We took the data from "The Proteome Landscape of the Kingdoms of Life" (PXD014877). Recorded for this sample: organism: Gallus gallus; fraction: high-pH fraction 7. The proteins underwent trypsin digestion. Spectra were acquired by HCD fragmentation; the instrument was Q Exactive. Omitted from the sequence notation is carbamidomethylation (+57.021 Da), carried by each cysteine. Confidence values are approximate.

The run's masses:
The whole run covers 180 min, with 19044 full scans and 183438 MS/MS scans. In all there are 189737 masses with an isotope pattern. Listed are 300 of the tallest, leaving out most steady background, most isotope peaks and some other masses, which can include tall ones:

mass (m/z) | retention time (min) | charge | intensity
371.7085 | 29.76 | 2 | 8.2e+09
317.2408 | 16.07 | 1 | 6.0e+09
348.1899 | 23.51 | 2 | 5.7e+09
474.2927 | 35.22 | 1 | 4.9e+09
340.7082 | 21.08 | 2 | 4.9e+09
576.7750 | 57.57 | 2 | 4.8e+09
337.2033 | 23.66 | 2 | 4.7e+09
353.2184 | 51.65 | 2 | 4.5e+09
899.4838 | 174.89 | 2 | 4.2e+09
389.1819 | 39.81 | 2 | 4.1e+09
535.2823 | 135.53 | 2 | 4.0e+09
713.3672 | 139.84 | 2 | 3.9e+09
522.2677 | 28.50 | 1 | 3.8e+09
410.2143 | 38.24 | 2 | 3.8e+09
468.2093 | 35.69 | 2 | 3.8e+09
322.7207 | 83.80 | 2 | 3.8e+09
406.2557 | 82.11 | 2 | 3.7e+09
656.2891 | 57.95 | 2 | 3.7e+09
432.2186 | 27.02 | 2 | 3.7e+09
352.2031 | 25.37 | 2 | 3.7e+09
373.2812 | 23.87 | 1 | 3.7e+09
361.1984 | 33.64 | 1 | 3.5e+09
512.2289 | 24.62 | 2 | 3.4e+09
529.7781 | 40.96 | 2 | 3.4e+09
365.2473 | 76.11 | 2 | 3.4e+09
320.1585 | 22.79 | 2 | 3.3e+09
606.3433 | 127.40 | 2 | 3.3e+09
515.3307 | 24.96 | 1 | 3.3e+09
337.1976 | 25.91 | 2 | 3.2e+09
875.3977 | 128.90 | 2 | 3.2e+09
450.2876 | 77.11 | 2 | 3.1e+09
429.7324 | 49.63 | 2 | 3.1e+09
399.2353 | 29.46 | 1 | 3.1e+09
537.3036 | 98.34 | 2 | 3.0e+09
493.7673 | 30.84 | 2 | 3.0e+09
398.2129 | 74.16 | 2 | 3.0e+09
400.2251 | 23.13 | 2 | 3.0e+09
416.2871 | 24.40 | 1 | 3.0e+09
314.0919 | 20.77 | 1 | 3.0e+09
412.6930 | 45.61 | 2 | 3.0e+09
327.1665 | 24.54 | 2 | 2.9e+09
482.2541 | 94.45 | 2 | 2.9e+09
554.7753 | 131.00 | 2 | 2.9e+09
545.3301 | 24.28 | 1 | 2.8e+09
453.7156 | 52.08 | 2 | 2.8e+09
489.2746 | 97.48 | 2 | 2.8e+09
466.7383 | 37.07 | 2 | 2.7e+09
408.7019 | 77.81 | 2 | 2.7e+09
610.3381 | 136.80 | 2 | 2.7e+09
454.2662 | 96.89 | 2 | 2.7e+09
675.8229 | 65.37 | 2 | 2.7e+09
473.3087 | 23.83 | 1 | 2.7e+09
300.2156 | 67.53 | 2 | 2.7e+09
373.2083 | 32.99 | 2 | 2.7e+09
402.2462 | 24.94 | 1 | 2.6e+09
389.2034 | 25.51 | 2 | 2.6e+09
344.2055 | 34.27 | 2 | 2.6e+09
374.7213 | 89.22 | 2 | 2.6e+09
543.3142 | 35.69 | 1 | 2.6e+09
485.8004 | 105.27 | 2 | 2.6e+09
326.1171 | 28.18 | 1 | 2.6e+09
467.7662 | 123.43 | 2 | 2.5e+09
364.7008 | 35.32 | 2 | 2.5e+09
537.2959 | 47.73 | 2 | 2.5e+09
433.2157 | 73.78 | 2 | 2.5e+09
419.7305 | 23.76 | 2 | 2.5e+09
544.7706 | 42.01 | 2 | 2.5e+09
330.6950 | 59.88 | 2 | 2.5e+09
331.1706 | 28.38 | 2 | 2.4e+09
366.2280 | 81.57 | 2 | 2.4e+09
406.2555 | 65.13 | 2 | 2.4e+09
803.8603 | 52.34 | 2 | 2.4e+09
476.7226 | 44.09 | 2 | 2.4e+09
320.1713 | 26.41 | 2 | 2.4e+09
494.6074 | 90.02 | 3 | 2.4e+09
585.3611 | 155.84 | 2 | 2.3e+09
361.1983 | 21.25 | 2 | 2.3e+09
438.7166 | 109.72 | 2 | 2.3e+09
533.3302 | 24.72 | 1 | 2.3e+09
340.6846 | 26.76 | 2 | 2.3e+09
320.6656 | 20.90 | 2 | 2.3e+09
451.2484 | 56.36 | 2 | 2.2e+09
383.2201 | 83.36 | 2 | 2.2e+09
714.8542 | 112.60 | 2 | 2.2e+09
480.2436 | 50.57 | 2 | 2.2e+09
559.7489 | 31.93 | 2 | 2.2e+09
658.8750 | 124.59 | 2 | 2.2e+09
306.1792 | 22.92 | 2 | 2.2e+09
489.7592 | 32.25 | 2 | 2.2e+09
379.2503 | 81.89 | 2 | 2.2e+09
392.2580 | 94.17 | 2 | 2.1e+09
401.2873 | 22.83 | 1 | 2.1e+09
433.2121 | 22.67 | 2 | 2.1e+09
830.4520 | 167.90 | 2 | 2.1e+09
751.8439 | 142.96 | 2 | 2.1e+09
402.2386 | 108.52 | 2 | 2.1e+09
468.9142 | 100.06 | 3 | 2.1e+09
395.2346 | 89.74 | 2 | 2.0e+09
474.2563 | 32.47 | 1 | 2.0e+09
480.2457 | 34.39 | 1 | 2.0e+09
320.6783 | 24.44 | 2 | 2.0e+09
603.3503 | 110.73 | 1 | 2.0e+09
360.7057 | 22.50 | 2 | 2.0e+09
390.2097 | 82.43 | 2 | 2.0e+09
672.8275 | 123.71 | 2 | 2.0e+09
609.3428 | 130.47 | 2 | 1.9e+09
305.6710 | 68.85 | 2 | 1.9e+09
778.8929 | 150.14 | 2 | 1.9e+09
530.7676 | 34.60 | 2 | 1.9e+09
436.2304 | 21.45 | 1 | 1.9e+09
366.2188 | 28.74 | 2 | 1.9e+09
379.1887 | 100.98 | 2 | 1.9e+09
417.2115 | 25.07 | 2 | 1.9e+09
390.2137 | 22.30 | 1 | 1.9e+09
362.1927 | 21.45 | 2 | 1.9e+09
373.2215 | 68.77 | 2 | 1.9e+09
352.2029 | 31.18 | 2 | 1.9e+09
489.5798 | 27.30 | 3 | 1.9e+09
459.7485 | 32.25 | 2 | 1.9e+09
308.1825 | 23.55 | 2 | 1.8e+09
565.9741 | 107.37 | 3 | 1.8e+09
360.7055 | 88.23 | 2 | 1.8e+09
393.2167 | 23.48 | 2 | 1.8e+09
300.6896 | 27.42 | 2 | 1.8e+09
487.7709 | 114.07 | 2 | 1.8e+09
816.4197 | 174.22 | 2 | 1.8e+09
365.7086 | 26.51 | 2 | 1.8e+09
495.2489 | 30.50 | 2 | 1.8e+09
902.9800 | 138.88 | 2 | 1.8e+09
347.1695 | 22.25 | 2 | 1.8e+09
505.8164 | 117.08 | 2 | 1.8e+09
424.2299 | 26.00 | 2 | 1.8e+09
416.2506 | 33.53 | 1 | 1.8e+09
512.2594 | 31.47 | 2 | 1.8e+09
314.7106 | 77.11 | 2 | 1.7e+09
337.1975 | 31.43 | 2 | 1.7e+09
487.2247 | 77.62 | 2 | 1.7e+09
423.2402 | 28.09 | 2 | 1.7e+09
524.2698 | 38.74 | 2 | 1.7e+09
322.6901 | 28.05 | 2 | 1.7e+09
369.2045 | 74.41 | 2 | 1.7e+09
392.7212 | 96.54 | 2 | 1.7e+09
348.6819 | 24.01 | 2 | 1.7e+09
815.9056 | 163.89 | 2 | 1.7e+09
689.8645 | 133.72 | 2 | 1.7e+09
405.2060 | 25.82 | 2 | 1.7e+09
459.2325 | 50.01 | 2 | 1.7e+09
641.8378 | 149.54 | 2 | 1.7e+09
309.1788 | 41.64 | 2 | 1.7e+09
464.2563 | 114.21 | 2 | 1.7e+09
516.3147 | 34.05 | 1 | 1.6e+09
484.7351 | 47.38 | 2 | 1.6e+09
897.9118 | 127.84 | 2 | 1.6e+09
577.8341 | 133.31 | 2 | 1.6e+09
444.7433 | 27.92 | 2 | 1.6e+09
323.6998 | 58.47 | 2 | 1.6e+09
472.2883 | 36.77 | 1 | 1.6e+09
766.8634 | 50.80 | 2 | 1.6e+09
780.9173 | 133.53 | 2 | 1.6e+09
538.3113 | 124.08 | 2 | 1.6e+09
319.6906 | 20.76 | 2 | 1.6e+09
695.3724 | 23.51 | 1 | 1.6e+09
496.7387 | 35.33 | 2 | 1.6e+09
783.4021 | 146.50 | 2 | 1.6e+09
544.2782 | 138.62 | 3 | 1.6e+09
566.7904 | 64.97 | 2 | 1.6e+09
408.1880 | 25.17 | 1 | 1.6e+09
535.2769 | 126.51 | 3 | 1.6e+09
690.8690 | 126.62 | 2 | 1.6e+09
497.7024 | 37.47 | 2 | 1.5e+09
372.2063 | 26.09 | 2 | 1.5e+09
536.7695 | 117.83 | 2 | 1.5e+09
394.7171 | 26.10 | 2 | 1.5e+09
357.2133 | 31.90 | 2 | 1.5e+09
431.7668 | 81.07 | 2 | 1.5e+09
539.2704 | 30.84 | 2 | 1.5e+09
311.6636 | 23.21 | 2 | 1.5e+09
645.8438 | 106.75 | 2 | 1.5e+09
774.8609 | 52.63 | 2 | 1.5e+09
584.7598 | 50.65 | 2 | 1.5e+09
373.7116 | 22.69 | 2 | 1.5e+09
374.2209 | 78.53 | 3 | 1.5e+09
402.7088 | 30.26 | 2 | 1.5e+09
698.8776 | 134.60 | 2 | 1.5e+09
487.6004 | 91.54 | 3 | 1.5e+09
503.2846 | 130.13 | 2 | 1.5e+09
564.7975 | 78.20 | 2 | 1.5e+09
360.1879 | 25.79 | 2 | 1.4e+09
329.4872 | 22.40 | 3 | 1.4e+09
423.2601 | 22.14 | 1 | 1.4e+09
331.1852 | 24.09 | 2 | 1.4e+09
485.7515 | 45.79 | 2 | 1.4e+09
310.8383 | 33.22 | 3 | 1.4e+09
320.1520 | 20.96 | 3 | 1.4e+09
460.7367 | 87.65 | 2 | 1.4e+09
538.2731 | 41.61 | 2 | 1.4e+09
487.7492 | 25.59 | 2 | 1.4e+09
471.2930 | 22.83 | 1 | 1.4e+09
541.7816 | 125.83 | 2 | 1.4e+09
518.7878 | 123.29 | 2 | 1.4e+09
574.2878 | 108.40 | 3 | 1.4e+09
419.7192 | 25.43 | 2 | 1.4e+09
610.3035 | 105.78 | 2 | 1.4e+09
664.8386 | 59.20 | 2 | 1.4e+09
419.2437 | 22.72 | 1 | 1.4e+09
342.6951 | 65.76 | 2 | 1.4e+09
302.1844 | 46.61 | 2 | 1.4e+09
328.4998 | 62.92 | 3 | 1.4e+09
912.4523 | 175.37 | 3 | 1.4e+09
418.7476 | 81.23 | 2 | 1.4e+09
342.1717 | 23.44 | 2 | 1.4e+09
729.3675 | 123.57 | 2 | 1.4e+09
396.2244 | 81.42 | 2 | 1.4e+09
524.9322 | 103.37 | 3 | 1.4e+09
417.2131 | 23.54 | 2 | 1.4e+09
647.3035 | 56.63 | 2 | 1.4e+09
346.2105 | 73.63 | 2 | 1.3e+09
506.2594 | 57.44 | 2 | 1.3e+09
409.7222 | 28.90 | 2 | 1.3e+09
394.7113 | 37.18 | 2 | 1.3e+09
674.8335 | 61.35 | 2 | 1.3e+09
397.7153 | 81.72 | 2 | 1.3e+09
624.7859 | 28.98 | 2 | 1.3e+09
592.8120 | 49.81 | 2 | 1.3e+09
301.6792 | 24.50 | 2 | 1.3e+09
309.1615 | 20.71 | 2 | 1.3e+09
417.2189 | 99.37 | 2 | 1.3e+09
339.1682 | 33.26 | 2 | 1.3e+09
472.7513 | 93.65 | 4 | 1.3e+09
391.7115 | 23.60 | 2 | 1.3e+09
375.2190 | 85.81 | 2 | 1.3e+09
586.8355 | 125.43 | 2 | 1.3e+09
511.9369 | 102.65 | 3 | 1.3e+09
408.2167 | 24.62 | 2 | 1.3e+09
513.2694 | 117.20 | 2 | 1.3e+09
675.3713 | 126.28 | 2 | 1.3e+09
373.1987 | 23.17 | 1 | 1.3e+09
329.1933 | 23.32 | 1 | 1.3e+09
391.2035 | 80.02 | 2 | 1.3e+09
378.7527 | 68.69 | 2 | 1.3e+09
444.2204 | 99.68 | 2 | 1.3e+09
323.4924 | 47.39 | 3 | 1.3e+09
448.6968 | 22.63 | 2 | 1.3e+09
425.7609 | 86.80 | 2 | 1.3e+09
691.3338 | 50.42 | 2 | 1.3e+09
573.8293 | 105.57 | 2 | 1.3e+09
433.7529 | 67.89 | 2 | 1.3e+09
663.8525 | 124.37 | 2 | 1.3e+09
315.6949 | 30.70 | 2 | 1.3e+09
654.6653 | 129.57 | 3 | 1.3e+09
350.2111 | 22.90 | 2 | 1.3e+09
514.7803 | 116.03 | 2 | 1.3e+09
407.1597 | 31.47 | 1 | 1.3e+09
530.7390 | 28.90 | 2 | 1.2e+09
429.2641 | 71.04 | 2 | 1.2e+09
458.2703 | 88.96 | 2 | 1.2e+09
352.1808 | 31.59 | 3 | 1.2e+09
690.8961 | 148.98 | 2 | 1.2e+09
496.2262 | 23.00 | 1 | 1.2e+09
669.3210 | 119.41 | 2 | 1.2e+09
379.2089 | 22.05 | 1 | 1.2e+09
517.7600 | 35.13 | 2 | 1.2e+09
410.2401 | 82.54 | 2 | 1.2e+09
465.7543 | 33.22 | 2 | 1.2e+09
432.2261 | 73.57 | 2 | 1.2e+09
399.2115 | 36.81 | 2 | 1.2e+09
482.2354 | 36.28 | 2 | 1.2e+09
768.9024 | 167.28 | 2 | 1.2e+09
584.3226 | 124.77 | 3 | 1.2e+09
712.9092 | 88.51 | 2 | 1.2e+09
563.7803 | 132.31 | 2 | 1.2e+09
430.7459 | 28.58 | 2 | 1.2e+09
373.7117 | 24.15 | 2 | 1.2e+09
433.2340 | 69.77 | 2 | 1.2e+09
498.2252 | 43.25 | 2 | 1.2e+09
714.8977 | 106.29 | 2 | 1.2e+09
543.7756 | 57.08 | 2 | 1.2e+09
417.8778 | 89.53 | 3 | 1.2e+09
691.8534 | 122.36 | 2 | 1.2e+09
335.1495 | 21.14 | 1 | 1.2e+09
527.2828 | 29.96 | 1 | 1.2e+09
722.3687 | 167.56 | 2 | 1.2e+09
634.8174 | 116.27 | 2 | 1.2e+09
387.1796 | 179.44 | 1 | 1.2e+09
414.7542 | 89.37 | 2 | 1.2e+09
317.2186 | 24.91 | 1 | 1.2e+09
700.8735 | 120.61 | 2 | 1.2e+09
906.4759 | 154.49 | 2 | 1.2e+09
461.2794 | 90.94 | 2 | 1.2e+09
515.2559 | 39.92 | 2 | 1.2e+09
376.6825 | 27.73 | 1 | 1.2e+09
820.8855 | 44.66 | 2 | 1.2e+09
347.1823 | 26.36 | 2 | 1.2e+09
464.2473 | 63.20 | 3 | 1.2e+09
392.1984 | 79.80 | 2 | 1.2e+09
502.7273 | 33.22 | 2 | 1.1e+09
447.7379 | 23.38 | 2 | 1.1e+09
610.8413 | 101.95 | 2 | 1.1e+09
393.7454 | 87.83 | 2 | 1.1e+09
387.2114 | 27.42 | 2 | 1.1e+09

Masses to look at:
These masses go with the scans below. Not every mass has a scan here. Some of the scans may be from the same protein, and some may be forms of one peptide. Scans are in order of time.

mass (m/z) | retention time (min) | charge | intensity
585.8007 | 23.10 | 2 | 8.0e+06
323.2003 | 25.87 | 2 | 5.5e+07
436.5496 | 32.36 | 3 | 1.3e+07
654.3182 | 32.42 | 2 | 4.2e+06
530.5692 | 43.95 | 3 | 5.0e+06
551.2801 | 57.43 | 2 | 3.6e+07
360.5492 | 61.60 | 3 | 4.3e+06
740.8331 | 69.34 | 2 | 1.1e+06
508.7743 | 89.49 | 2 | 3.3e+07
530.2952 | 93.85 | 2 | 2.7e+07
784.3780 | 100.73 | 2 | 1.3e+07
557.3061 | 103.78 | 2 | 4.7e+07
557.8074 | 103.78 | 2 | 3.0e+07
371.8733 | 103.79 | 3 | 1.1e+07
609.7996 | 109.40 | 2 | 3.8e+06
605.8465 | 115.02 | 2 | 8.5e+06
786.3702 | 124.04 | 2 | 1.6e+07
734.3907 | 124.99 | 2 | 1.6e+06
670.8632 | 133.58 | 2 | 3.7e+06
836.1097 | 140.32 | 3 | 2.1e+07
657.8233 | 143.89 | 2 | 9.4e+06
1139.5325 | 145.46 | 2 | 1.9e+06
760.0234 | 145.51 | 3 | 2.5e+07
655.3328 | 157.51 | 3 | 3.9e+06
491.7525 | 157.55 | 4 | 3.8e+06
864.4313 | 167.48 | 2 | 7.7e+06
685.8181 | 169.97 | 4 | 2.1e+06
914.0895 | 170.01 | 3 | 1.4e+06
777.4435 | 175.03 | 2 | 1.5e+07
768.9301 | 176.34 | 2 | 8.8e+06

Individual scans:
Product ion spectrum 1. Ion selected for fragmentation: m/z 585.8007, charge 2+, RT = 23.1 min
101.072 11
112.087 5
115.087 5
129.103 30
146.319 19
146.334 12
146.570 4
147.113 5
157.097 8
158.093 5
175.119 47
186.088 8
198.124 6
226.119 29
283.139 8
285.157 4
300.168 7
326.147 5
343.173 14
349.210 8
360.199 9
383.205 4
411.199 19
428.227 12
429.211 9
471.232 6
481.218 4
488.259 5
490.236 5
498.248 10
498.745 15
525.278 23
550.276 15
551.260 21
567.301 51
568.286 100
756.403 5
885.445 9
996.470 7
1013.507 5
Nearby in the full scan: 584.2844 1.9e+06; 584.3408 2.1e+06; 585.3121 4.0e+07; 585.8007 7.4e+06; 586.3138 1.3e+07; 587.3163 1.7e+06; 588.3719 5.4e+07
Leading candidate: GVQENGHVTTK selected as M+1
Estimated confidence: secure
From: Insulin like growth factor 2 receptor (IGF2R, A0A8V0XQI9)
Fragment assignments:
- 129.103: a2
- 411.199: b8^2
- 498.745: y9-17^2
- 101.072: Q immonium
- 498.248: y9-18^2
- 885.445: y8
- 157.097: b2
- 349.210: y3
- 996.470: y9-17
- 147.113: y1
- 756.403: y7
- 1013.507: y9
- 285.157: b3

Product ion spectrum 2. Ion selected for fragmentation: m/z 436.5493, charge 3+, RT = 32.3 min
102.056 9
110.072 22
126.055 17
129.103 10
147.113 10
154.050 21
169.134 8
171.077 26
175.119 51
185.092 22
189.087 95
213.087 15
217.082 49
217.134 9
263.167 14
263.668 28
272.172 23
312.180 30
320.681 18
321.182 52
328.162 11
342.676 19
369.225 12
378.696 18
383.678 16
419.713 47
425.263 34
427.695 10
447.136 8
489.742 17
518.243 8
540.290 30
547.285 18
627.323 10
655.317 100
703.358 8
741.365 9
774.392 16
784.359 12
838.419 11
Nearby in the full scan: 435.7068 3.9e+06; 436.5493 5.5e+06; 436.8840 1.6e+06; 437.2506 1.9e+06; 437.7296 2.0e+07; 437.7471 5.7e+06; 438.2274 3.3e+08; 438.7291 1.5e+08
Leading candidate: DPVGTPGHAETAR
Estimated confidence: secure
From: Telomeric repeat-binding factor 2 (TERF2, Q9PU53)
Fragment assignments:
- 175.119: y1
- 419.713: y8^2
- 185.092: a2
- 110.072: H immonium
- 342.676: y6^2
- 547.285: y5
- 489.742: y10-18^2
- 213.087: b2
- 838.419: y8
- 741.365: y7
- 102.056: E immonium

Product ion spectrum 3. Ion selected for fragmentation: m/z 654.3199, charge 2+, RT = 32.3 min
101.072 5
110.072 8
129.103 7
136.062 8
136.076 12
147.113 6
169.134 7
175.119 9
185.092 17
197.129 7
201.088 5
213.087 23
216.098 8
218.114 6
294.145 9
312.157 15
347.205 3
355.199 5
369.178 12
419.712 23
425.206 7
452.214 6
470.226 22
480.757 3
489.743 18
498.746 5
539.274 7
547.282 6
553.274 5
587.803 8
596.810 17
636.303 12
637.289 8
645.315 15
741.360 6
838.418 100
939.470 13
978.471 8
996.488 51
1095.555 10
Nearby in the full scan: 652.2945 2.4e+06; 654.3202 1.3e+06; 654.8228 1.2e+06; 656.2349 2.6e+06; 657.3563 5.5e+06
Same neutral mass as scan 2, in a different charge state and at about the same time. The peaks in common include that scan's b2, y1, y5, y7, y8 and y8^2.
Leading candidate: DPVGTPGHAETAR
Estimated confidence: secure
From: Telomeric repeat-binding factor 2 (TERF2, Q9PU53)
Fragment assignments:
- 838.418: y8
- 996.488: y10
- 419.712: y8^2
- 213.087: b2
- 470.226: b5
- 489.743: y10-18^2
- 185.092: a2
- 596.810: y12^2
- 645.315: p-18^2
- 312.157: b3
- 939.470: y9
- 369.178: b4
- 1095.555: y11
- 175.119: y1
- 294.145: b3-18
- 587.803: y12-18^2
- 110.072: H immonium
- 978.471: y10-18
- 539.274: y11-18^2
- 197.129: int PV
- 169.134: int PV-28
- 741.360: y7
- 547.282: y5
- 452.214: b5-18
- 498.746: y10^2
- 355.199: int PVGT
- 201.088: int AE
- 347.205: y3

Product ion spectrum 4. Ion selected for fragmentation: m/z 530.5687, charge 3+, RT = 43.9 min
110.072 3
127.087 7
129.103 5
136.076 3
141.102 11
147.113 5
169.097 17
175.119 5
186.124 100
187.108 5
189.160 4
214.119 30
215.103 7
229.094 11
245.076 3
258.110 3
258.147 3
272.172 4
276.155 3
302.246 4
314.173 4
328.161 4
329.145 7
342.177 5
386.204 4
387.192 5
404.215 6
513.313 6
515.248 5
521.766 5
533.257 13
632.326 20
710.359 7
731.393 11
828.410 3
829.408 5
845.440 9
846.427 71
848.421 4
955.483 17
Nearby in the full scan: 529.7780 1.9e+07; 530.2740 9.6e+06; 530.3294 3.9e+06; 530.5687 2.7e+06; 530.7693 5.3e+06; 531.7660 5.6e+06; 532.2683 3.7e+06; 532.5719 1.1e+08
Leading candidate: VDEEYENPHSVDR selected as M+1
Estimated confidence: uncertain
Runners-up: DNSMDYVTLM(ox)QEK - outside chance
The evidence is split between these peptides.
From: Phosphorylase b kinase regulatory subunit (PHKA2, A0A8V0XHT8), if the peptide is right
Fragment assignments (top candidate):
- 710.359: y6
- 215.103: b2
- 187.108: a2
- 175.119: y1
- 110.072: H immonium
- 136.076: Y immonium

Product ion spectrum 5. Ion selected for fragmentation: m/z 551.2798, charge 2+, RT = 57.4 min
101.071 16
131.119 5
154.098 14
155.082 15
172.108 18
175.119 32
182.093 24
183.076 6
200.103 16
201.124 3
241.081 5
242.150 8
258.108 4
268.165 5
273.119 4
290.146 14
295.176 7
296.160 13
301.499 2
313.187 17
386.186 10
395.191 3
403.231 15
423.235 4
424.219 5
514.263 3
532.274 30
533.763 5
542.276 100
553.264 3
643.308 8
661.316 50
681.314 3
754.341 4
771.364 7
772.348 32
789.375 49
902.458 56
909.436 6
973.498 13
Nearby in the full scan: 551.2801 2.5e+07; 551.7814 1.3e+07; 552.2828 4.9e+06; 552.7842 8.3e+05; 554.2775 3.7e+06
Leading candidate: QALQEEIDR
Estimated confidence: secure
From: Small acidic protein-like domain-containing protein (A0A8V0Z2L1)
Fragment assignments:
- 542.276: p-18^2
- 902.458: y7
- 661.316: y5
- 789.375: y6
- 772.348: y6-17
- 175.119: y1
- 532.274: y4
- 182.093: b2-18
- 172.108: a2
- 313.187: b3
- 200.103: b2
- 101.071: a1
- 403.231: y3
- 290.146: y2
- 296.160: b3-17
- 973.498: y8
- 386.186: y6-18^2
- 242.150: int LQ
- 643.308: y5-18
- 771.364: y6-18
- 295.176: b3-18
- 183.076: b2-17
- 909.436: b8-18
- 424.219: b4-17
- 258.108: int QE
- 423.235: b4-18
- 273.119: y2-17
- 553.264: b5-17
- 514.263: y4-18
- 395.191: y6^2

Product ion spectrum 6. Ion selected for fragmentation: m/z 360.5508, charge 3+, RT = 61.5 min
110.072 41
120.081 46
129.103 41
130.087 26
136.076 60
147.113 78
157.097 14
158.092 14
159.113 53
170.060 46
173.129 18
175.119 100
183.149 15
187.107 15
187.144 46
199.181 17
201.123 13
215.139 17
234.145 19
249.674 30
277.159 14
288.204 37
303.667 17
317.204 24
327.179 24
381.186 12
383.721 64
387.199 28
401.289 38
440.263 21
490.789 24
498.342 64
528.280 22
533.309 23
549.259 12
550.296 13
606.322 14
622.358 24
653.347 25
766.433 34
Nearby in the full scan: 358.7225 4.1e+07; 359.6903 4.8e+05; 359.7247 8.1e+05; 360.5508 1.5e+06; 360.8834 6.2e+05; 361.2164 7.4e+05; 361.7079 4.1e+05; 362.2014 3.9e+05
Leading candidate: KHDLSPLIR selected as M+1
Estimated confidence: secure
From: Insulin like growth factor 2 receptor (IGF2R, A0A8V0XQI9)
Fragment assignments:
- 175.119: y1
- 498.342: y4
- 110.072: H immonium
- 401.289: y3
- 288.204: y2
- 249.674: y4^2
- 158.092: y1-17
- 381.186: b3

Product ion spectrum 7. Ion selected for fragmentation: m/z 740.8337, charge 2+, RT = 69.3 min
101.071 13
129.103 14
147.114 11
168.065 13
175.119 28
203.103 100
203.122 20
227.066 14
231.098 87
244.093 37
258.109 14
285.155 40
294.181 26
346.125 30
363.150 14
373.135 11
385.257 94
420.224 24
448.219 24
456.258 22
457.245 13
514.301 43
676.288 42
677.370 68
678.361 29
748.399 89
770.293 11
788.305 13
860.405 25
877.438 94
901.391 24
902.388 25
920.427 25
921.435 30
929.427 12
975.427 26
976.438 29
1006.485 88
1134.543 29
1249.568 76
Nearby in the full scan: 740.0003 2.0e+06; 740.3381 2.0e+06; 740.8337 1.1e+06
Leading candidate: TEDQEEAYEPLR selected as M+1
Estimated confidence: secure
From: Telomeric repeat-binding factor 2 (TERF2, Q9PU53)
Fragment assignments:
- 203.103: a2
- 385.257: y3
- 877.438: y7
- 748.399: y6
- 1006.485: y8
- 231.098: b2
- 1249.568: y10
- 514.301: y4
- 244.093: int DQ
- 346.125: b3
- 1134.543: y9
- 175.119: y1
- 258.109: int QE
- 101.071: Q immonium
- 373.135: int EDQ

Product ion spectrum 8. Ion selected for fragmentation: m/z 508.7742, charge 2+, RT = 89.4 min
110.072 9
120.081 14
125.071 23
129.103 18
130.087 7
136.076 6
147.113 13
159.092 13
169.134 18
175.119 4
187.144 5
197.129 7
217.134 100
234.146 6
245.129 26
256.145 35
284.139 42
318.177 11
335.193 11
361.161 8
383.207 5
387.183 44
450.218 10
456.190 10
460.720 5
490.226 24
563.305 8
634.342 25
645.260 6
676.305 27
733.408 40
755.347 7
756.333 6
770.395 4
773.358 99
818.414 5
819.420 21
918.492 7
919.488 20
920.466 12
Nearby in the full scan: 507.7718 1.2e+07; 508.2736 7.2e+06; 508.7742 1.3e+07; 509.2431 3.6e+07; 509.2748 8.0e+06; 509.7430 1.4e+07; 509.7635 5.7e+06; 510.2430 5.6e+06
Leading candidate: PWVAIDTSK
Estimated confidence: secure
From: Insulin like growth factor 2 receptor (IGF2R, A0A8V0XQI9)
Fragment assignments:
- 284.139: b2
- 733.408: y7
- 256.145: a2
- 634.342: y6
- 919.488: y8
- 129.103: y1-18
- 159.092: W immonium
- 147.113: y1
- 335.193: y3
- 450.218: y4
- 563.305: y5
- 130.087: y1-17
- 234.146: y2
- 383.207: b3

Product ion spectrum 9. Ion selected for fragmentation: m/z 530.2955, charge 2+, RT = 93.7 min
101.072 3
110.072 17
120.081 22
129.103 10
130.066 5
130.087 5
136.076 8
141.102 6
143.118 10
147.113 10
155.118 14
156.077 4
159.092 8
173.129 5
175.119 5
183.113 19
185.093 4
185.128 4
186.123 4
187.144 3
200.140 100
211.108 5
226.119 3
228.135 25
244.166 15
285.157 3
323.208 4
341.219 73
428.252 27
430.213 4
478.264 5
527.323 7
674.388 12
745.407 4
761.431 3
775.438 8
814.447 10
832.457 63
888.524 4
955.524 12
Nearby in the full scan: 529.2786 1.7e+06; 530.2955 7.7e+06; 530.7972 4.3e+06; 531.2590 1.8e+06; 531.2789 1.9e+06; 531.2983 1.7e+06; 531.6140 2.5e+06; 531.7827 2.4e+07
Leading candidate: NLGTFVSPPK
Estimated confidence: secure
From: Insulin like growth factor 2 receptor (IGF2R, A0A8V0XQI9)
Fragment assignments:
- 200.140: a2
- 341.219: y3
- 832.457: y8
- 428.252: y4
- 228.135: b2
- 120.081: F immonium
- 244.166: y2
- 674.388: y6
- 129.103: y1-18
- 147.113: y1
- 814.447: y8-18
- 775.438: y7
- 527.323: y5
- 130.087: y1-17
- 211.108: b2-17
- 185.093: int SP
- 323.208: y3-18
- 285.157: b3

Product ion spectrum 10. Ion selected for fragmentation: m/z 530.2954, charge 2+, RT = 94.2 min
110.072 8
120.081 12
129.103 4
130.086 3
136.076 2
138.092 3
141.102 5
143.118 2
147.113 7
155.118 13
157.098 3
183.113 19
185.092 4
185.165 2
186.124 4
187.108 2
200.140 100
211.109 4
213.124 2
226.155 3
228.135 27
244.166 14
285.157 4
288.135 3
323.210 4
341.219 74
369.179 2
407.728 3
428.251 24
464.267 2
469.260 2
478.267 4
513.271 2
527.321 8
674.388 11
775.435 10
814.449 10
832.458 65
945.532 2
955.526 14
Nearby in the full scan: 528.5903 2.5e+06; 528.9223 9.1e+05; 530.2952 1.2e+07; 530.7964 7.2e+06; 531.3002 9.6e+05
The same precursor as scan 9. The peaks in common include scan 9's y1, y2, y3, y4, y5, y6, y7 and y8.
Leading candidate: NLGTFVSPPK
Estimated confidence: secure
From: Insulin like growth factor 2 receptor (IGF2R, A0A8V0XQI9)
Fragment assignments:
- 200.140: a2
- 341.219: y3
- 832.458: y8
- 228.135: b2
- 428.251: y4
- 244.166: y2
- 120.081: F immonium
- 674.388: y6
- 775.435: y7
- 814.449: y8-18
- 527.321: y5
- 147.113: y1
- 323.210: y3-18
- 211.109: b2-17
- 129.103: y1-18
- 185.092: int SP
- 285.157: b3
- 407.728: y8-18^2
- 130.086: y1-17
- 226.155: y2-18
- 157.098: int SP-28
- 464.267: y9-18^2
- 187.108: int VS
- 369.179: b4-17

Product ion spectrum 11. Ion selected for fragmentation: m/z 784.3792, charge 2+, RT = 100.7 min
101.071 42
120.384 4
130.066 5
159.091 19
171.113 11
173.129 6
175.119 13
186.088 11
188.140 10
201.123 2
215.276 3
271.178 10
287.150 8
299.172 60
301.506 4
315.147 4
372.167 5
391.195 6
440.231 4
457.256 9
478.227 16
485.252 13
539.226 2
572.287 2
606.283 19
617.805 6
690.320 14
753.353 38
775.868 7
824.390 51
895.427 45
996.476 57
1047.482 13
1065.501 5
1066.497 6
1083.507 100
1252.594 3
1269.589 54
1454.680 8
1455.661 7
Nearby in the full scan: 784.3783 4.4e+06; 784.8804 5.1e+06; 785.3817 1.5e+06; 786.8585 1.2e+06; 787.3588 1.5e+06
Leading candidate: IGQWSTAAFQSSER
Estimated confidence: secure
From: Small acidic protein-like domain-containing protein (A0A8V0Z2L1)
Fragment assignments:
- 1083.507: y10
- 299.172: b3
- 996.476: y9
- 1269.589: y11
- 824.390: y7
- 895.427: y8
- 101.071: Q immonium
- 753.353: y6
- 159.091: W immonium
- 606.283: y5
- 478.227: y4
- 690.320: y12-18^2
- 175.119: y1
- 485.252: b4
- 186.088: int GQ
- 171.113: b2
- 271.178: a3
- 457.256: a4
- 1454.680: y13
- 287.150: int QW-28
- 775.868: p-17^2
- 391.195: y3
- 1066.497: y10-18 isotope
- 372.167: int GQW
- 1065.501: y10-18
- 315.147: int QW
- 572.287: b5

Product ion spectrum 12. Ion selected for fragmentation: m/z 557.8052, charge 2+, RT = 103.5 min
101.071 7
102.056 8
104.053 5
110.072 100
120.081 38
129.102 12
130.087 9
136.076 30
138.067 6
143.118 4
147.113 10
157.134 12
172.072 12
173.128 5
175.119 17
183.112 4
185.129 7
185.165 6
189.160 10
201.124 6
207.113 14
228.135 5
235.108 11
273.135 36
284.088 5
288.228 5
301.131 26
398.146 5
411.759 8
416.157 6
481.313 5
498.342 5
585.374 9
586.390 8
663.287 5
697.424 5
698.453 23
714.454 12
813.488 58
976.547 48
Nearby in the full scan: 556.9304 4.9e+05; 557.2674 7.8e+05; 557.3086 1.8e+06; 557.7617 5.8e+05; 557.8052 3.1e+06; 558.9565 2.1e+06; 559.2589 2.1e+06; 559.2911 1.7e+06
Leading candidate: HYDLSPLIR selected as M+1
Estimated confidence: secure
From: Insulin like growth factor 2 receptor (IGF2R, A0A8V0XQI9)
Fragment assignments:
- 110.072: H immonium
- 813.488: y7
- 976.547: y8
- 273.135: a2
- 136.076: Y immonium
- 301.131: b2
- 698.453: y6
- 175.119: y1
- 585.374: y5
- 201.124: int LS
- 416.157: b3
- 398.146: b3-18
- 173.128: int LS-28
- 498.342: y4
- 481.313: y4-17
- 183.112: int LS-18

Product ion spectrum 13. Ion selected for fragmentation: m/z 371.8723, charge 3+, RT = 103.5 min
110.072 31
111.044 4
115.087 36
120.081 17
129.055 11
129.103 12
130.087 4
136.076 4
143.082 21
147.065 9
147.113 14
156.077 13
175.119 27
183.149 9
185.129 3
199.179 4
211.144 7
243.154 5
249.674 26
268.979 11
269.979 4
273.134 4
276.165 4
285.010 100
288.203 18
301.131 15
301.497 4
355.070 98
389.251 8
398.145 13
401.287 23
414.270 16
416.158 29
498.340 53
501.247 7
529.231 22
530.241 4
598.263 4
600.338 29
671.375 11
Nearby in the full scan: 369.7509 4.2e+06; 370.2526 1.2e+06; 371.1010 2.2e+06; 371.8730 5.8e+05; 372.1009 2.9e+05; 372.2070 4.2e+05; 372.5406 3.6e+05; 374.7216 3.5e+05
Leading candidate: HYDLSPLIR
Estimated confidence: secure
From: Insulin like growth factor 2 receptor (IGF2R, A0A8V0XQI9)
Fragment assignments:
- 498.340: y4
- 110.072: H immonium
- 416.158: b3
- 175.119: y1
- 249.674: y4^2
- 401.287: y3
- 288.203: y2
- 301.131: b2
- 398.145: b3-18
- 273.134: a2
- 136.076: Y immonium
- 598.263: b5-18

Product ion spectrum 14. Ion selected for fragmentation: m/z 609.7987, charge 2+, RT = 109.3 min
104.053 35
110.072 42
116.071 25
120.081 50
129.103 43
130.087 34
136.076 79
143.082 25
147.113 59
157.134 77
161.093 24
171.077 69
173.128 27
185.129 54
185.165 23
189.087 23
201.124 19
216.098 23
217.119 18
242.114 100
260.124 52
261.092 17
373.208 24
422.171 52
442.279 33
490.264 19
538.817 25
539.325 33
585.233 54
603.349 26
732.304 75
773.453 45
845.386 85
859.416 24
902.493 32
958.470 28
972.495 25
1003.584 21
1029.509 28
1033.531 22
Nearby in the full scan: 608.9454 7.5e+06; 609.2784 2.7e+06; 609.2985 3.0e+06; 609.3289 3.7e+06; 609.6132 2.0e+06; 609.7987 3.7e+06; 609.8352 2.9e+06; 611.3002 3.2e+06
Leading candidate: STAILFYCDK selected as M+1
Estimated confidence: secure
From: Insulin like growth factor 2 receptor (IGF2R, A0A8V0XQI9)
Fragment assignments:
- 242.114: b3-18
- 845.386: y6
- 136.076: Y immonium
- 157.134: int AI-28
- 732.304: y5
- 171.077: b2-18
- 147.113: y1
- 185.129: int AI
- 585.233: y4
- 422.171: y3
- 260.124: b3
- 120.081: F immonium
- 129.103: y1-18
- 130.087: y1-17
- 958.470: y7
- 1029.509: y8
- 373.208: b4
- 161.093: a2
- 189.087: b2

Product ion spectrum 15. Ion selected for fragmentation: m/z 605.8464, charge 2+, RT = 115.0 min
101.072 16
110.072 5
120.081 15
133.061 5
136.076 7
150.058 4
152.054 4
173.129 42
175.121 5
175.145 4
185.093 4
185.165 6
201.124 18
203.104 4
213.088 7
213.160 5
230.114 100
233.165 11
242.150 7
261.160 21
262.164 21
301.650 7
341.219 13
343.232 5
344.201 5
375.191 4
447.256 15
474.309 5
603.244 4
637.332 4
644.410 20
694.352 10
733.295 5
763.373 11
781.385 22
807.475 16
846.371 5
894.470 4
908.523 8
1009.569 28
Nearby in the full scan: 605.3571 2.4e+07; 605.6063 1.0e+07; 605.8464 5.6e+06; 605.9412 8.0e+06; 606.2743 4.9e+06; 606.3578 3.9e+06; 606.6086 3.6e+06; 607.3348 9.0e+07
Leading candidate: TVTTYGISVLR selected as M+1
Estimated confidence: secure
From: Telomeric repeat-binding factor 2 (TERF2, Q9PU53)
Fragment assignments:
- 173.129: a2
- 1009.569: y9
- 644.410: y6
- 201.124: b2
- 807.475: y7
- 908.523: y8
- 136.076: Y immonium
- 175.121: y1
- 474.309: y4

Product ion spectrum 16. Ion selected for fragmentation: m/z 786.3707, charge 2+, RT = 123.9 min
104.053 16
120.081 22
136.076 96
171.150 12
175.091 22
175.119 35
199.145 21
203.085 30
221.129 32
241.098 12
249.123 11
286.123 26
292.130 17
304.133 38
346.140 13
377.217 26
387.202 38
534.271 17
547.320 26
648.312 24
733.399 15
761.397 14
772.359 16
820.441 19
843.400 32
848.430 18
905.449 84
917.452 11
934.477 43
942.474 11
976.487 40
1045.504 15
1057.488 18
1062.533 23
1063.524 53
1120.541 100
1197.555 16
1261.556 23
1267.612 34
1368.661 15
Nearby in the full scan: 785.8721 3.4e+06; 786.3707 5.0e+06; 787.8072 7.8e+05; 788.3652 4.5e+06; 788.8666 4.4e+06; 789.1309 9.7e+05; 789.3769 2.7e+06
Leading candidate: MATFGSAGSINFPDR selected as M+1
Estimated confidence: secure
From: SLIT-ROBO Rho GTPase-activating protein 3 (SRGAP3, A0A1D5PJ10)
Fragment assignments:
- 1120.541: y11
- 905.449: y8
- 1063.524: y10
- 976.487: y9
- 387.202: y3
- 304.133: b3
- 175.119: y1
- 1267.612: y12
- 221.129: int TF-28
- 203.085: b2
- 286.123: b3-18
- 648.312: y5
- 120.081: F immonium
- 175.091: a2
- 848.430: y7
- 534.271: y4
- 292.130: int FGS
- 104.053: M immonium
- 1368.661: y13
- 1045.504: y10-18
- 761.397: y6
- 249.123: int TF

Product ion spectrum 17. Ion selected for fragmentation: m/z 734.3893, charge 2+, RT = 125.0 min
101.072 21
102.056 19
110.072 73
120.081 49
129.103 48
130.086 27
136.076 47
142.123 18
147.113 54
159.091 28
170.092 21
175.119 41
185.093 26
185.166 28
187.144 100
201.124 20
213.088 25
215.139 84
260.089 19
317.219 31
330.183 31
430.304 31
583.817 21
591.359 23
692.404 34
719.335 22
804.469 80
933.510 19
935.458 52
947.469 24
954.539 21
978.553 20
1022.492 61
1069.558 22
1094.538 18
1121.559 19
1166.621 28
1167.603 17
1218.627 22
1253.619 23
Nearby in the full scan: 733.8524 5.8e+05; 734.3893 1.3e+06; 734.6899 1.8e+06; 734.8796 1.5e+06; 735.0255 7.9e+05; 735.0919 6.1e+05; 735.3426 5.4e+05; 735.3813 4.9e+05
Leading candidate: TLSPDYVTPYLAK
Estimated confidence: secure
From: Insulin like growth factor 2 receptor (IGF2R, A0A8V0XQI9)
Fragment assignments:
- 187.144: a2
- 215.139: b2
- 147.113: y1
- 129.103: y1-18
- 136.076: Y immonium
- 692.404: y6
- 1166.621: y10
- 130.086: y1-17
- 591.359: y5
- 1253.619: y11
- 1069.558: y9
- 954.539: y8
- 583.817: y10^2
- 201.124: y2-17

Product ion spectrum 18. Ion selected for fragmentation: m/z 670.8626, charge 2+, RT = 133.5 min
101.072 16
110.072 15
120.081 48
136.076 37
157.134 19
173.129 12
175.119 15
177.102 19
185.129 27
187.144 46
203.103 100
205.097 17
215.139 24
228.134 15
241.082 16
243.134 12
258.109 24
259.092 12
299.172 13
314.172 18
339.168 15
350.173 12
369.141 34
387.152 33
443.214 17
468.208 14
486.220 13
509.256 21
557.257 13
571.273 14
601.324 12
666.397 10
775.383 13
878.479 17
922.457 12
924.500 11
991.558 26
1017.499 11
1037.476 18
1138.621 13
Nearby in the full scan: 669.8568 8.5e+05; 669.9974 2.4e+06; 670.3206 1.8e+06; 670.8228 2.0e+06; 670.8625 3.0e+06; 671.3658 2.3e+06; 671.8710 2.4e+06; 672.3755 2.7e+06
Leading candidate: TIIINHEGIFPS
Estimated confidence: uncertain
From: SLIT-ROBO Rho GTPase-activating protein 3 (SRGAP3, A0A1D5PJ10), if the peptide is right
Fragment assignments:
- 203.103: y2
- 120.081: F immonium
- 187.144: a2
- 991.558: b9
- 215.139: b2
- 878.479: b8
- 110.072: H immonium
- 1138.621: b10
- 350.173: y3

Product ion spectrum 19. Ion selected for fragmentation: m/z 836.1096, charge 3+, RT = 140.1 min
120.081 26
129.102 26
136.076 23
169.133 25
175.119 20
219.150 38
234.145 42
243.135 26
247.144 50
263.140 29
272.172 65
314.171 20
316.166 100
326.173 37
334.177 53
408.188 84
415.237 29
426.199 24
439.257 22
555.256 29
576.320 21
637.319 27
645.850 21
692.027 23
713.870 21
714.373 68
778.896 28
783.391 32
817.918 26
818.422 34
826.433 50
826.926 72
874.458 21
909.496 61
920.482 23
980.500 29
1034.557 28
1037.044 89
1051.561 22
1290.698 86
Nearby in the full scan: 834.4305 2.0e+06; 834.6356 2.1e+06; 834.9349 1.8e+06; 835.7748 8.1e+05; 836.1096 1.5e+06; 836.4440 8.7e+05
Leading candidate: VFSVPVEISEQPAAAAPVHAGVSSR selected as M+1
Estimated confidence: probable
From: Telomeric repeat-binding factor 2 (TERF2, Q9PU53)
Fragment assignments:
- 316.166: b3-18
- 1037.044: y21^2
- 1290.698: y14
- 909.496: y9
- 334.177: b3
- 247.144: b2
- 219.150: a2
- 326.173: int PVE
- 818.422: y17^2 isotope
- 415.237: b4-18
- 243.135: int EI
- 120.081: F immonium
- 817.918: y17^2
- 426.199: int EQPA
- 1051.561: y11
- 439.257: int PVEI
- 645.850: y14^2
- 874.458: y18^2
- 175.119: y1

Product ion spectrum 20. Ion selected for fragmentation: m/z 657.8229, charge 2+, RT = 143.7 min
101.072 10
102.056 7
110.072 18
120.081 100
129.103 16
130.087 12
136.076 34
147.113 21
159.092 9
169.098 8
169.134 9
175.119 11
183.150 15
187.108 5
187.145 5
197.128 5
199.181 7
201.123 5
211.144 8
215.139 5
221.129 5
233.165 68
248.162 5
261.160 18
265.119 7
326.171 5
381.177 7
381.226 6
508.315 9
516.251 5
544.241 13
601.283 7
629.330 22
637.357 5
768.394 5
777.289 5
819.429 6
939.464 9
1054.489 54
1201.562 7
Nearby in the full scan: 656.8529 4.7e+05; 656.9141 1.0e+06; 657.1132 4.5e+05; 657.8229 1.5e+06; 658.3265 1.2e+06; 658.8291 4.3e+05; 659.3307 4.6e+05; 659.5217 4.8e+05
Leading candidate: LFN(deam)GNMETFIK
Estimated confidence: secure
From: SLIT-ROBO Rho GTPase-activating protein 3 (SRGAP3, A0A1D5PJ10)
Fragment assignments:
- 120.081: F immonium
- 233.165: a2
- 1054.489: y9
- 147.113: y1
- 261.160: b2
- 129.103: y1-18
- 130.087: y1-17
- 939.464: y8
- 508.315: y4
- 1201.562: y10
- 102.056: E immonium
- 601.283: y10^2
- 637.357: y5
- 768.394: y6

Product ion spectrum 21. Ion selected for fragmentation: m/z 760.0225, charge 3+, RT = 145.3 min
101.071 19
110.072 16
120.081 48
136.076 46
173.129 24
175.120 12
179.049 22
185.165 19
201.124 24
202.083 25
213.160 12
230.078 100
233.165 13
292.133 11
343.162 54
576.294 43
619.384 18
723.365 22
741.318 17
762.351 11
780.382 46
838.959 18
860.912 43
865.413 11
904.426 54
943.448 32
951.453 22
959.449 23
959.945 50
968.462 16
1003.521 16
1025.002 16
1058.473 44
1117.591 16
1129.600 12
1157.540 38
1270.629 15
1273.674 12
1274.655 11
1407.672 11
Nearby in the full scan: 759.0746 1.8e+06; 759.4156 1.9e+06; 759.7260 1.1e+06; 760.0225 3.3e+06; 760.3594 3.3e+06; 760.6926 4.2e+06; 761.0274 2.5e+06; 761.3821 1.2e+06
Leading candidate: NDIQSPTDHLVDYGFGGVMGR
Estimated confidence: secure
From: SLIT-ROBO Rho GTPase-activating protein 3 (SRGAP3, A0A1D5PJ10)
Fragment assignments:
- 230.078: b2
- 904.426: y17^2
- 343.162: b3
- 959.945: y18-17^2
- 120.081: F immonium
- 780.382: y8
- 136.076: Y immonium
- 1058.473: y10
- 860.912: y16^2
- 576.294: y6
- 1157.540: y11
- 943.448: y9
- 202.083: a2
- 959.449: y18-18^2
- 723.365: y7
- 101.071: Q immonium
- 185.165: int LV-28
- 968.462: y18^2
- 1025.002: y19^2
- 110.072: H immonium
- 1270.629: y12
- 213.160: int LV
- 175.120: y1

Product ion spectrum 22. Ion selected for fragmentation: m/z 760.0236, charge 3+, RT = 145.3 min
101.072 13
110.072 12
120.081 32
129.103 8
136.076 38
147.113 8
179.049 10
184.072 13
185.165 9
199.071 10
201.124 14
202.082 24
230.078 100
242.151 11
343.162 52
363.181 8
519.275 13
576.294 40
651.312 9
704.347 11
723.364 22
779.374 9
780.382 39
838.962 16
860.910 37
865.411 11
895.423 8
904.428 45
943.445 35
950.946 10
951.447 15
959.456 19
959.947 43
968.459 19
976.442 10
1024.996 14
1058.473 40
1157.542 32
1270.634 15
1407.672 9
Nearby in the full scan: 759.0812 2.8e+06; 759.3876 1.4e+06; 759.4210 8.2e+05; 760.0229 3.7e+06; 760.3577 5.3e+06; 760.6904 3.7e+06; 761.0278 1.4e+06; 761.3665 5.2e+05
The same precursor as scan 21 and at about the same time. Shared peaks include scan 21's y9, y10, y11, y12, y16^2, y17^2, y18^2 and y19^2.
Leading candidate: NDIQSPTDHLVDYGFGGVMGR
Estimated confidence: secure
From: SLIT-ROBO Rho GTPase-activating protein 3 (SRGAP3, A0A1D5PJ10)
Fragment assignments:
- 230.078: b2
- 343.162: b3
- 904.428: y17^2
- 959.947: y18-17^2
- 576.294: y6
- 1058.473: y10
- 780.382: y8
- 136.076: Y immonium
- 860.910: y16^2
- 943.445: y9
- 1157.542: y11
- 120.081: F immonium
- 202.082: a2
- 723.364: y7
- 968.459: y18^2
- 959.456: y18-18^2
- 1270.634: y12
- 1024.996: y19^2
- 519.275: y5
- 101.072: Q immonium
- 110.072: H immonium
- 704.347: y13^2
- 242.151: int IQ
- 1407.672: y13
- 895.423: y17-18^2
- 363.181: y3

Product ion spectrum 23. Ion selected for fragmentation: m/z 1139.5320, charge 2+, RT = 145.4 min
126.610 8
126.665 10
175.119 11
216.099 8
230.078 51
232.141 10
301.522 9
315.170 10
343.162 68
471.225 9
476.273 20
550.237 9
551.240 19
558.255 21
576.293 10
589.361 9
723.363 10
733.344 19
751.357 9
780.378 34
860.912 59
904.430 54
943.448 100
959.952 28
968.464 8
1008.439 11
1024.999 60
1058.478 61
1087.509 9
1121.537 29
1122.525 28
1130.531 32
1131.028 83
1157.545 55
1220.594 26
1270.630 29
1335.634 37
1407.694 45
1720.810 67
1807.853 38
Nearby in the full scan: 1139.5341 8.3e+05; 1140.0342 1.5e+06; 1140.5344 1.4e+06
The same neutral mass as scan 22, at another charge and at about the same time. Shared peaks include scan 22's y10, y11, y12, y13, y16^2, y17^2, y18^2 and y19^2.
Leading candidate: NDIQSPTDHLVDYGFGGVMGR
Estimated confidence: secure
From: SLIT-ROBO Rho GTPase-activating protein 3 (SRGAP3, A0A1D5PJ10)
Fragment assignments:
- 943.448: y9
- 1131.028: p-17^2
- 343.162: b3
- 1720.810: y16
- 1058.478: y10
- 1024.999: y19^2
- 860.912: y16^2
- 1157.545: y11
- 904.430: y17^2
- 230.078: b2
- 1407.694: y13
- 1807.853: y17
- 1335.634: b12
- 780.378: y8
- 1130.531: p-18^2
- 1121.537: b10
- 1270.630: y12
- 959.952: y18-17^2
- 1220.594: b11
- 558.255: b5
- 1008.439: b9
- 175.119: y1
- 232.141: y2
- 723.363: y7
- 315.170: a3
- 576.293: y6
- 471.225: b4
- 216.099: int QS
- 968.464: y18^2

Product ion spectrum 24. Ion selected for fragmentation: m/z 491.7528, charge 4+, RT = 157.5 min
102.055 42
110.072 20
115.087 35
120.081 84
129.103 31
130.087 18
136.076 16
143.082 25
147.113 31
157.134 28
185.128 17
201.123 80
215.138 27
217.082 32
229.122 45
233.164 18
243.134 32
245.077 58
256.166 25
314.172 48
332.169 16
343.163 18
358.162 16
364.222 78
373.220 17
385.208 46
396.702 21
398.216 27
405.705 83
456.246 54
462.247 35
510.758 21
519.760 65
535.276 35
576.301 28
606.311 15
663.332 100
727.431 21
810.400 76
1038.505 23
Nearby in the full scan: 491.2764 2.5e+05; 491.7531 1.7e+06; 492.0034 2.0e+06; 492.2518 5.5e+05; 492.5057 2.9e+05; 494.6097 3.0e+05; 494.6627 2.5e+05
Leading candidate: AALEAIDELDLFGAHGGHK
Estimated confidence: secure
From: Phosphorylase b kinase regulatory subunit (PHKA2, A0A8V0XHT8)
Fragment assignments:
- 663.332: y7
- 120.081: F immonium
- 405.705: y8^2
- 810.400: y8
- 519.760: y10^2
- 245.077: int DE
- 456.246: b5
- 314.172: int ALE
- 385.208: b4
- 102.055: E immonium
- 462.247: y9^2
- 535.276: y5
- 115.087: a2
- 243.134: int LE
- 217.082: int DE-28
- 147.113: y1
- 129.103: y1-18
- 157.134: int AL-28
- 576.301: y11^2
- 215.138: int LE-28
- 398.216: y4
- 143.082: b2
- 256.166: b3
- 1038.505: y10
- 510.758: y10-18^2
- 110.072: H immonium
- 130.087: y1-17
- 185.128: int AL
- 332.169: y7^2
- 358.162: int IDE
- 606.311: y6

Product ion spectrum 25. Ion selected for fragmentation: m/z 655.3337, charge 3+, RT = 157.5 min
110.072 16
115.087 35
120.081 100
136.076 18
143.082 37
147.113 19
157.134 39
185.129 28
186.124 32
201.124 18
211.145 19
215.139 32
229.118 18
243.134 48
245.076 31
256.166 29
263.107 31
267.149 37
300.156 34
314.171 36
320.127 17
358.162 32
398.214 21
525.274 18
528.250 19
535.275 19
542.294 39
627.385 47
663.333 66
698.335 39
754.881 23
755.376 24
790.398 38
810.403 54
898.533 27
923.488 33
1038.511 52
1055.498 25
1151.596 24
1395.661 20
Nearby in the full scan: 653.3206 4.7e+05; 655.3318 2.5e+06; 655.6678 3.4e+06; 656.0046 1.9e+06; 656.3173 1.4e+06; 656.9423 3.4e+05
Same neutral mass as scan 24, at another charge and at about the same time. The peaks in common include scan 24's b2, b3, y1, y4, y5, y7, y8 and y10.
Leading candidate: AALEAIDELDLFGAHGGHK
Estimated confidence: secure
From: Phosphorylase b kinase regulatory subunit (PHKA2, A0A8V0XHT8)
Fragment assignments:
- 120.081: F immonium
- 663.333: y7
- 810.403: y8
- 1038.511: y10
- 243.134: int LE
- 698.335: y13^2
- 157.134: int AL-28
- 790.398: y15^2
- 267.149: y2-17
- 143.082: b2
- 314.171: int ALE
- 115.087: a2
- 300.156: int AID
- 923.488: y9
- 358.162: int IDE
- 215.139: int LE-28
- 245.076: int DE
- 256.166: b3
- 185.129: int AL
- 755.376: y14^2 isotope
- 1151.596: y11
- 754.881: y14^2
- 398.214: y4
- 1395.661: y13
- 147.113: y1
- 535.275: y5
- 229.118: int ID
- 201.124: int ID-28
- 110.072: H immonium

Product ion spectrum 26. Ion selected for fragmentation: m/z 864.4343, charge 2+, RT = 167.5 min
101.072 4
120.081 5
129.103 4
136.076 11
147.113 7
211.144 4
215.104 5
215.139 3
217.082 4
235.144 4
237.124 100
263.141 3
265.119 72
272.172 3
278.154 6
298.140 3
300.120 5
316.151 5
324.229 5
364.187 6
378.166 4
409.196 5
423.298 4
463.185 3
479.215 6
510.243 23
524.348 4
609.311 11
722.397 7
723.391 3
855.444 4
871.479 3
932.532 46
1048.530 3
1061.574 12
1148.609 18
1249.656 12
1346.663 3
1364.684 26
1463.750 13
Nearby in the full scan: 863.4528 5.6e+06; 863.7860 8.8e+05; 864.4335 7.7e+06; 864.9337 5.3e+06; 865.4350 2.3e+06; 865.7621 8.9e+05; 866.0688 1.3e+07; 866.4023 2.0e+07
Leading candidate: TYVDTSEPLLVTMMK
Estimated confidence: secure
From: Telomeric repeat-binding factor 2 (TERF2, Q9PU53)
Fragment assignments:
- 237.124: a2
- 265.119: b2
- 932.532: y8
- 1364.684: y12
- 510.243: y4
- 1148.609: y10
- 1463.750: y13
- 1249.656: y11
- 1061.574: y9
- 136.076: Y immonium
- 609.311: y5
- 722.397: y6
- 147.113: y1
- 364.187: b3
- 479.215: b4
- 278.154: y2
- 324.229: int PLL
- 316.151: int VDT
- 409.196: y3
- 215.104: int VD
- 423.298: int PLLV
- 217.082: int DT
- 235.144: int YV-28
- 524.348: int PLLVT
- 378.166: int YVD
- 129.103: y1-18
- 211.144: int PL
- 1346.663: y12-18
- 263.141: int YV
- 298.140: int VDT-18

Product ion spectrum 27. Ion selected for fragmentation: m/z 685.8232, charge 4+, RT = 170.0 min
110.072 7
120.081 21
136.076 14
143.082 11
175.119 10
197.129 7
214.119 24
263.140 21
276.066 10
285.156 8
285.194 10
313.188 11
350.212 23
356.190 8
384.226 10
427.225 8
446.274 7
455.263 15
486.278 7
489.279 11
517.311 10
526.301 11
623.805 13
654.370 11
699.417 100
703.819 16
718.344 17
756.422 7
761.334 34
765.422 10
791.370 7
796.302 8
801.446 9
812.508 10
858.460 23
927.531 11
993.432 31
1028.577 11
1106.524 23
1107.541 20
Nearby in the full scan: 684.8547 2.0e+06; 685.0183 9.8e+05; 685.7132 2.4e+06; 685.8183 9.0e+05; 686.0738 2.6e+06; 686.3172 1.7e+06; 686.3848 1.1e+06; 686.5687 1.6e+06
Leading candidate: YYIHDVSDLIDCCDLGFHASLAR
Estimated confidence: probable
From: SLIT-ROBO Rho GTPase-activating protein 3 (SRGAP3, A0A1D5PJ10)
Fragment assignments:
- 761.334: y13^2
- 993.432: b8
- 1106.524: b9
- 858.460: y8
- 120.081: F immonium
- 703.819: y12^2
- 136.076: Y immonium
- 623.805: y11^2
- 654.370: y6
- 517.311: y5
- 175.119: y1
- 801.446: y7
- 110.072: H immonium
- 446.274: y4
- 486.278: y9^2
- 791.370: b6

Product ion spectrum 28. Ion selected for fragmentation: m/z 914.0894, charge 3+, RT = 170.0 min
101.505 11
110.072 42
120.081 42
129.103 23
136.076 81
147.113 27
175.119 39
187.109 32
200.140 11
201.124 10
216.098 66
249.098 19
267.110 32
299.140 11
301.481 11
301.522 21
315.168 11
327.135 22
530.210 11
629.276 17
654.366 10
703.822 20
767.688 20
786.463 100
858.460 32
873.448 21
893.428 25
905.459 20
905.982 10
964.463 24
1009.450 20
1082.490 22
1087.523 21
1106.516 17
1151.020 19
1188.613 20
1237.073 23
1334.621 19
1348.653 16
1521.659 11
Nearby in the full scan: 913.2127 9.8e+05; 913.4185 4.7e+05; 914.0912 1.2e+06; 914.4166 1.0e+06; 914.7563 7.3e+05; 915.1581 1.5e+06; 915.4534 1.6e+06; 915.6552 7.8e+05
The same neutral mass as scan 27, at another charge and at about the same time. Shared peaks include scan 27's b9, y1, y6, y8 and y12^2.
Leading candidate: YYIHDVSDLIDCCDLGFHASLAR
Estimated confidence: probable
From: SLIT-ROBO Rho GTPase-activating protein 3 (SRGAP3, A0A1D5PJ10)
Fragment assignments:
- 136.076: Y immonium
- 110.072: H immonium
- 120.081: F immonium
- 175.119: y1
- 858.460: y8
- 1082.490: y19^2
- 327.135: b2
- 703.822: y12^2
- 767.688: y20^3
- 1151.020: y20^2
- 1334.621: b11
- 1106.516: b9
- 299.140: a2
- 1521.659: y13
- 654.366: y6

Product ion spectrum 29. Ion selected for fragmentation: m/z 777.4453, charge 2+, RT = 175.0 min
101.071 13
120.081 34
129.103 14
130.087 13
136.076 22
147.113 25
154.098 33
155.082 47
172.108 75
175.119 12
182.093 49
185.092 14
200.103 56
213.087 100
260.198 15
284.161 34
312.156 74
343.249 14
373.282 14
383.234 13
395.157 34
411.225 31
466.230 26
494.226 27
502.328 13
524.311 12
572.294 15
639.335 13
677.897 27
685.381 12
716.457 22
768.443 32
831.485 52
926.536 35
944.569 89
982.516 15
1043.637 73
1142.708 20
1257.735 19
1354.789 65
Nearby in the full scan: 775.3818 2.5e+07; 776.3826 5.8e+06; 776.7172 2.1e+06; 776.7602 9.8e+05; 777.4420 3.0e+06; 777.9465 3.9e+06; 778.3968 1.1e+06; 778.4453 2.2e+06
Leading candidate: QAPDVVLDTLELLK
Estimated confidence: secure
From: SLIT-ROBO Rho GTPase-activating protein 3 (SRGAP3, A0A1D5PJ10)
Fragment assignments:
- 213.087: int PD
- 944.569: y8
- 172.108: a2
- 312.156: int PDV
- 1043.637: y9
- 1354.789: y12
- 200.103: b2
- 831.485: y7
- 182.093: b2-18
- 395.157: b4-17
- 768.443: p-18^2
- 411.225: int PDVV
- 677.897: y12^2
- 494.226: b5-17
- 147.113: y1
- 716.457: y6
- 1142.708: y10
- 1257.735: y11
- 260.198: y2
- 373.282: y3
- 129.103: y1-18
- 185.092: int PD-28
- 101.071: a1
- 639.335: int PDVVLD
- 130.087: y1-17
- 502.328: y4
- 524.311: int PDVVL

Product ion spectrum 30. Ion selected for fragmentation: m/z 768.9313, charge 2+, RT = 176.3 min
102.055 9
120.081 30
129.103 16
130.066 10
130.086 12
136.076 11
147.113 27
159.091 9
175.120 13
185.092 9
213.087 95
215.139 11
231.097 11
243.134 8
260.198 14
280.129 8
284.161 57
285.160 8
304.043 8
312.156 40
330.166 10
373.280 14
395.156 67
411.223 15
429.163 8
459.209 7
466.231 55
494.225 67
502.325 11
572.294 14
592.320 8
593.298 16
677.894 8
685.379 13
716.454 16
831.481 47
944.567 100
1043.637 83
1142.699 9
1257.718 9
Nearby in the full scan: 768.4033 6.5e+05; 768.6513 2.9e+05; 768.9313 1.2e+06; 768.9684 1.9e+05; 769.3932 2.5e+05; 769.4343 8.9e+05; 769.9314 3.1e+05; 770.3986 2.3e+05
Against scan 29, the neutral mass is about 17.03 Da lighter. Shared peaks include scan 29's y4, y6, y7, y8, y9, y10, y11 and y12^2.
Leading candidate: (pyro)-QAPDVVLDTLELLK
Estimated confidence: secure
From: SLIT-ROBO Rho GTPase-activating protein 3 (SRGAP3, A0A1D5PJ10)
Fragment assignments:
- 944.567: y8
- 213.087: int PD
- 1043.637: y9
- 395.156: b4
- 494.225: b5
- 466.231: a5
- 831.481: y7
- 312.156: int PDV
- 147.113: y1
- 593.298: b6
- 716.454: y6
- 129.103: y1-18
- 411.223: int PDVV
- 373.280: y3
- 260.198: y2
- 130.086: y1-17
- 215.139: int TL
- 502.325: y4
- 330.166: int LDT
- 1257.718: y11
- 102.055: E immonium
- 185.092: int PD-28
- 1142.699: y10
- 243.134: int LE
- 280.129: b3
- 677.894: y12^2
- 459.209: int DTLE

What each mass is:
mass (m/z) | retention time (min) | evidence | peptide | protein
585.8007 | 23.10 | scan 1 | GVQENGHVTTK selected as M+1 | IGF2R
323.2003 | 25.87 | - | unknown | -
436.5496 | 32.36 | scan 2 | DPVGTPGHAETAR | TERF2
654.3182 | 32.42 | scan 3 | DPVGTPGHAETAR | TERF2
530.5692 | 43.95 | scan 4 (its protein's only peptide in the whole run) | VDEEYENPHSVDR selected as M+1 (only a guess) | PHKA2, if the peptide is right (rests on one peptide)
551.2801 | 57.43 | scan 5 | QALQEEIDR | Small acidic protein-like domain-containing protein (A0A8V0Z2L1)
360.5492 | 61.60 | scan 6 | KHDLSPLIR selected as M+1 | IGF2R
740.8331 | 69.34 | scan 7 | TEDQEEAYEPLR selected as M+1 | TERF2
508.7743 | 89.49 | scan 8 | PWVAIDTSK | IGF2R
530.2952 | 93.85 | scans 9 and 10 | NLGTFVSPPK | IGF2R
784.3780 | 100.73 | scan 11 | IGQWSTAAFQSSER | Small acidic protein-like domain-containing protein (A0A8V0Z2L1)
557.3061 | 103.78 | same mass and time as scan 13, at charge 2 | HYDLSPLIR | IGF2R
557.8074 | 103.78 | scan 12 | HYDLSPLIR selected as M+1 | IGF2R
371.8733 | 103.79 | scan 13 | HYDLSPLIR | IGF2R
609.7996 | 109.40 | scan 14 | STAILFYCDK selected as M+1 | IGF2R
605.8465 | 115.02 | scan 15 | TVTTYGISVLR selected as M+1 | TERF2
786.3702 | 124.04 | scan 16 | MATFGSAGSINFPDR selected as M+1 | SRGAP3
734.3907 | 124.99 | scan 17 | TLSPDYVTPYLAK | IGF2R
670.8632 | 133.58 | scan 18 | TIIINHEGIFPS (uncertain) | SRGAP3, if the peptide is right
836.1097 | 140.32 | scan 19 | VFSVPVEISEQPAAAAPVHAGVSSR selected as M+1 | TERF2
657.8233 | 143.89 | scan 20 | LFN(deam)GNMETFIK | SRGAP3
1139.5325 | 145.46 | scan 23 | NDIQSPTDHLVDYGFGGVMGR | SRGAP3
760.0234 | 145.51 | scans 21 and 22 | NDIQSPTDHLVDYGFGGVMGR | SRGAP3
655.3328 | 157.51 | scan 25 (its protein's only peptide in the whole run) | AALEAIDELDLFGAHGGHK | PHKA2 (rests on one peptide)
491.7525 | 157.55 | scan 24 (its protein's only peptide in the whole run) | AALEAIDELDLFGAHGGHK | PHKA2 (rests on one peptide)
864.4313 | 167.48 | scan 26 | TYVDTSEPLLVTMMK | TERF2
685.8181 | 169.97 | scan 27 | YYIHDVSDLIDCCDLGFHASLAR | SRGAP3
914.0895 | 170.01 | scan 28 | YYIHDVSDLIDCCDLGFHASLAR | SRGAP3
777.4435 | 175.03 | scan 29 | QAPDVVLDTLELLK | SRGAP3
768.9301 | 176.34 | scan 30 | (pyro)-QAPDVVLDTLELLK | SRGAP3

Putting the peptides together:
- Scans 1, 6, 8, 9, 10, 12, 13, 14 and 17: 7 peptides of Insulin like growth factor 2 receptor (IGF2R, A0A8V0XQI9). These scans cover residues 260-268, 420-432, 563-571, 628-637, 1175-1183, 1365-1374 and 2428-2438 of its 2532 residues.
- Scans 2, 3, 7, 15, 19 and 26: 5 peptides of Telomeric repeat-binding factor 2 (TERF2, Q9PU53). These scans cover residues 202-216, 239-250, 358-370, 465-489 and 498-508 of its 718 residues.
- Scans 5 and 11: 2 peptides of Small acidic protein-like domain-containing protein (A0A8V0Z2L1). These scans cover residues 57-65 and 83-96 of its 182 residues.
- Scans 16, 20, 21, 22, 23, 27, 28, 29 and 30: 5 peptides of SLIT-ROBO Rho GTPase-activating protein 3 (SRGAP3, A0A1D5PJ10). These scans cover residues 257-279, 503-513, 833-853, 914-928 and 986-999 of its 1099 residues. Scan 18 may belong here too.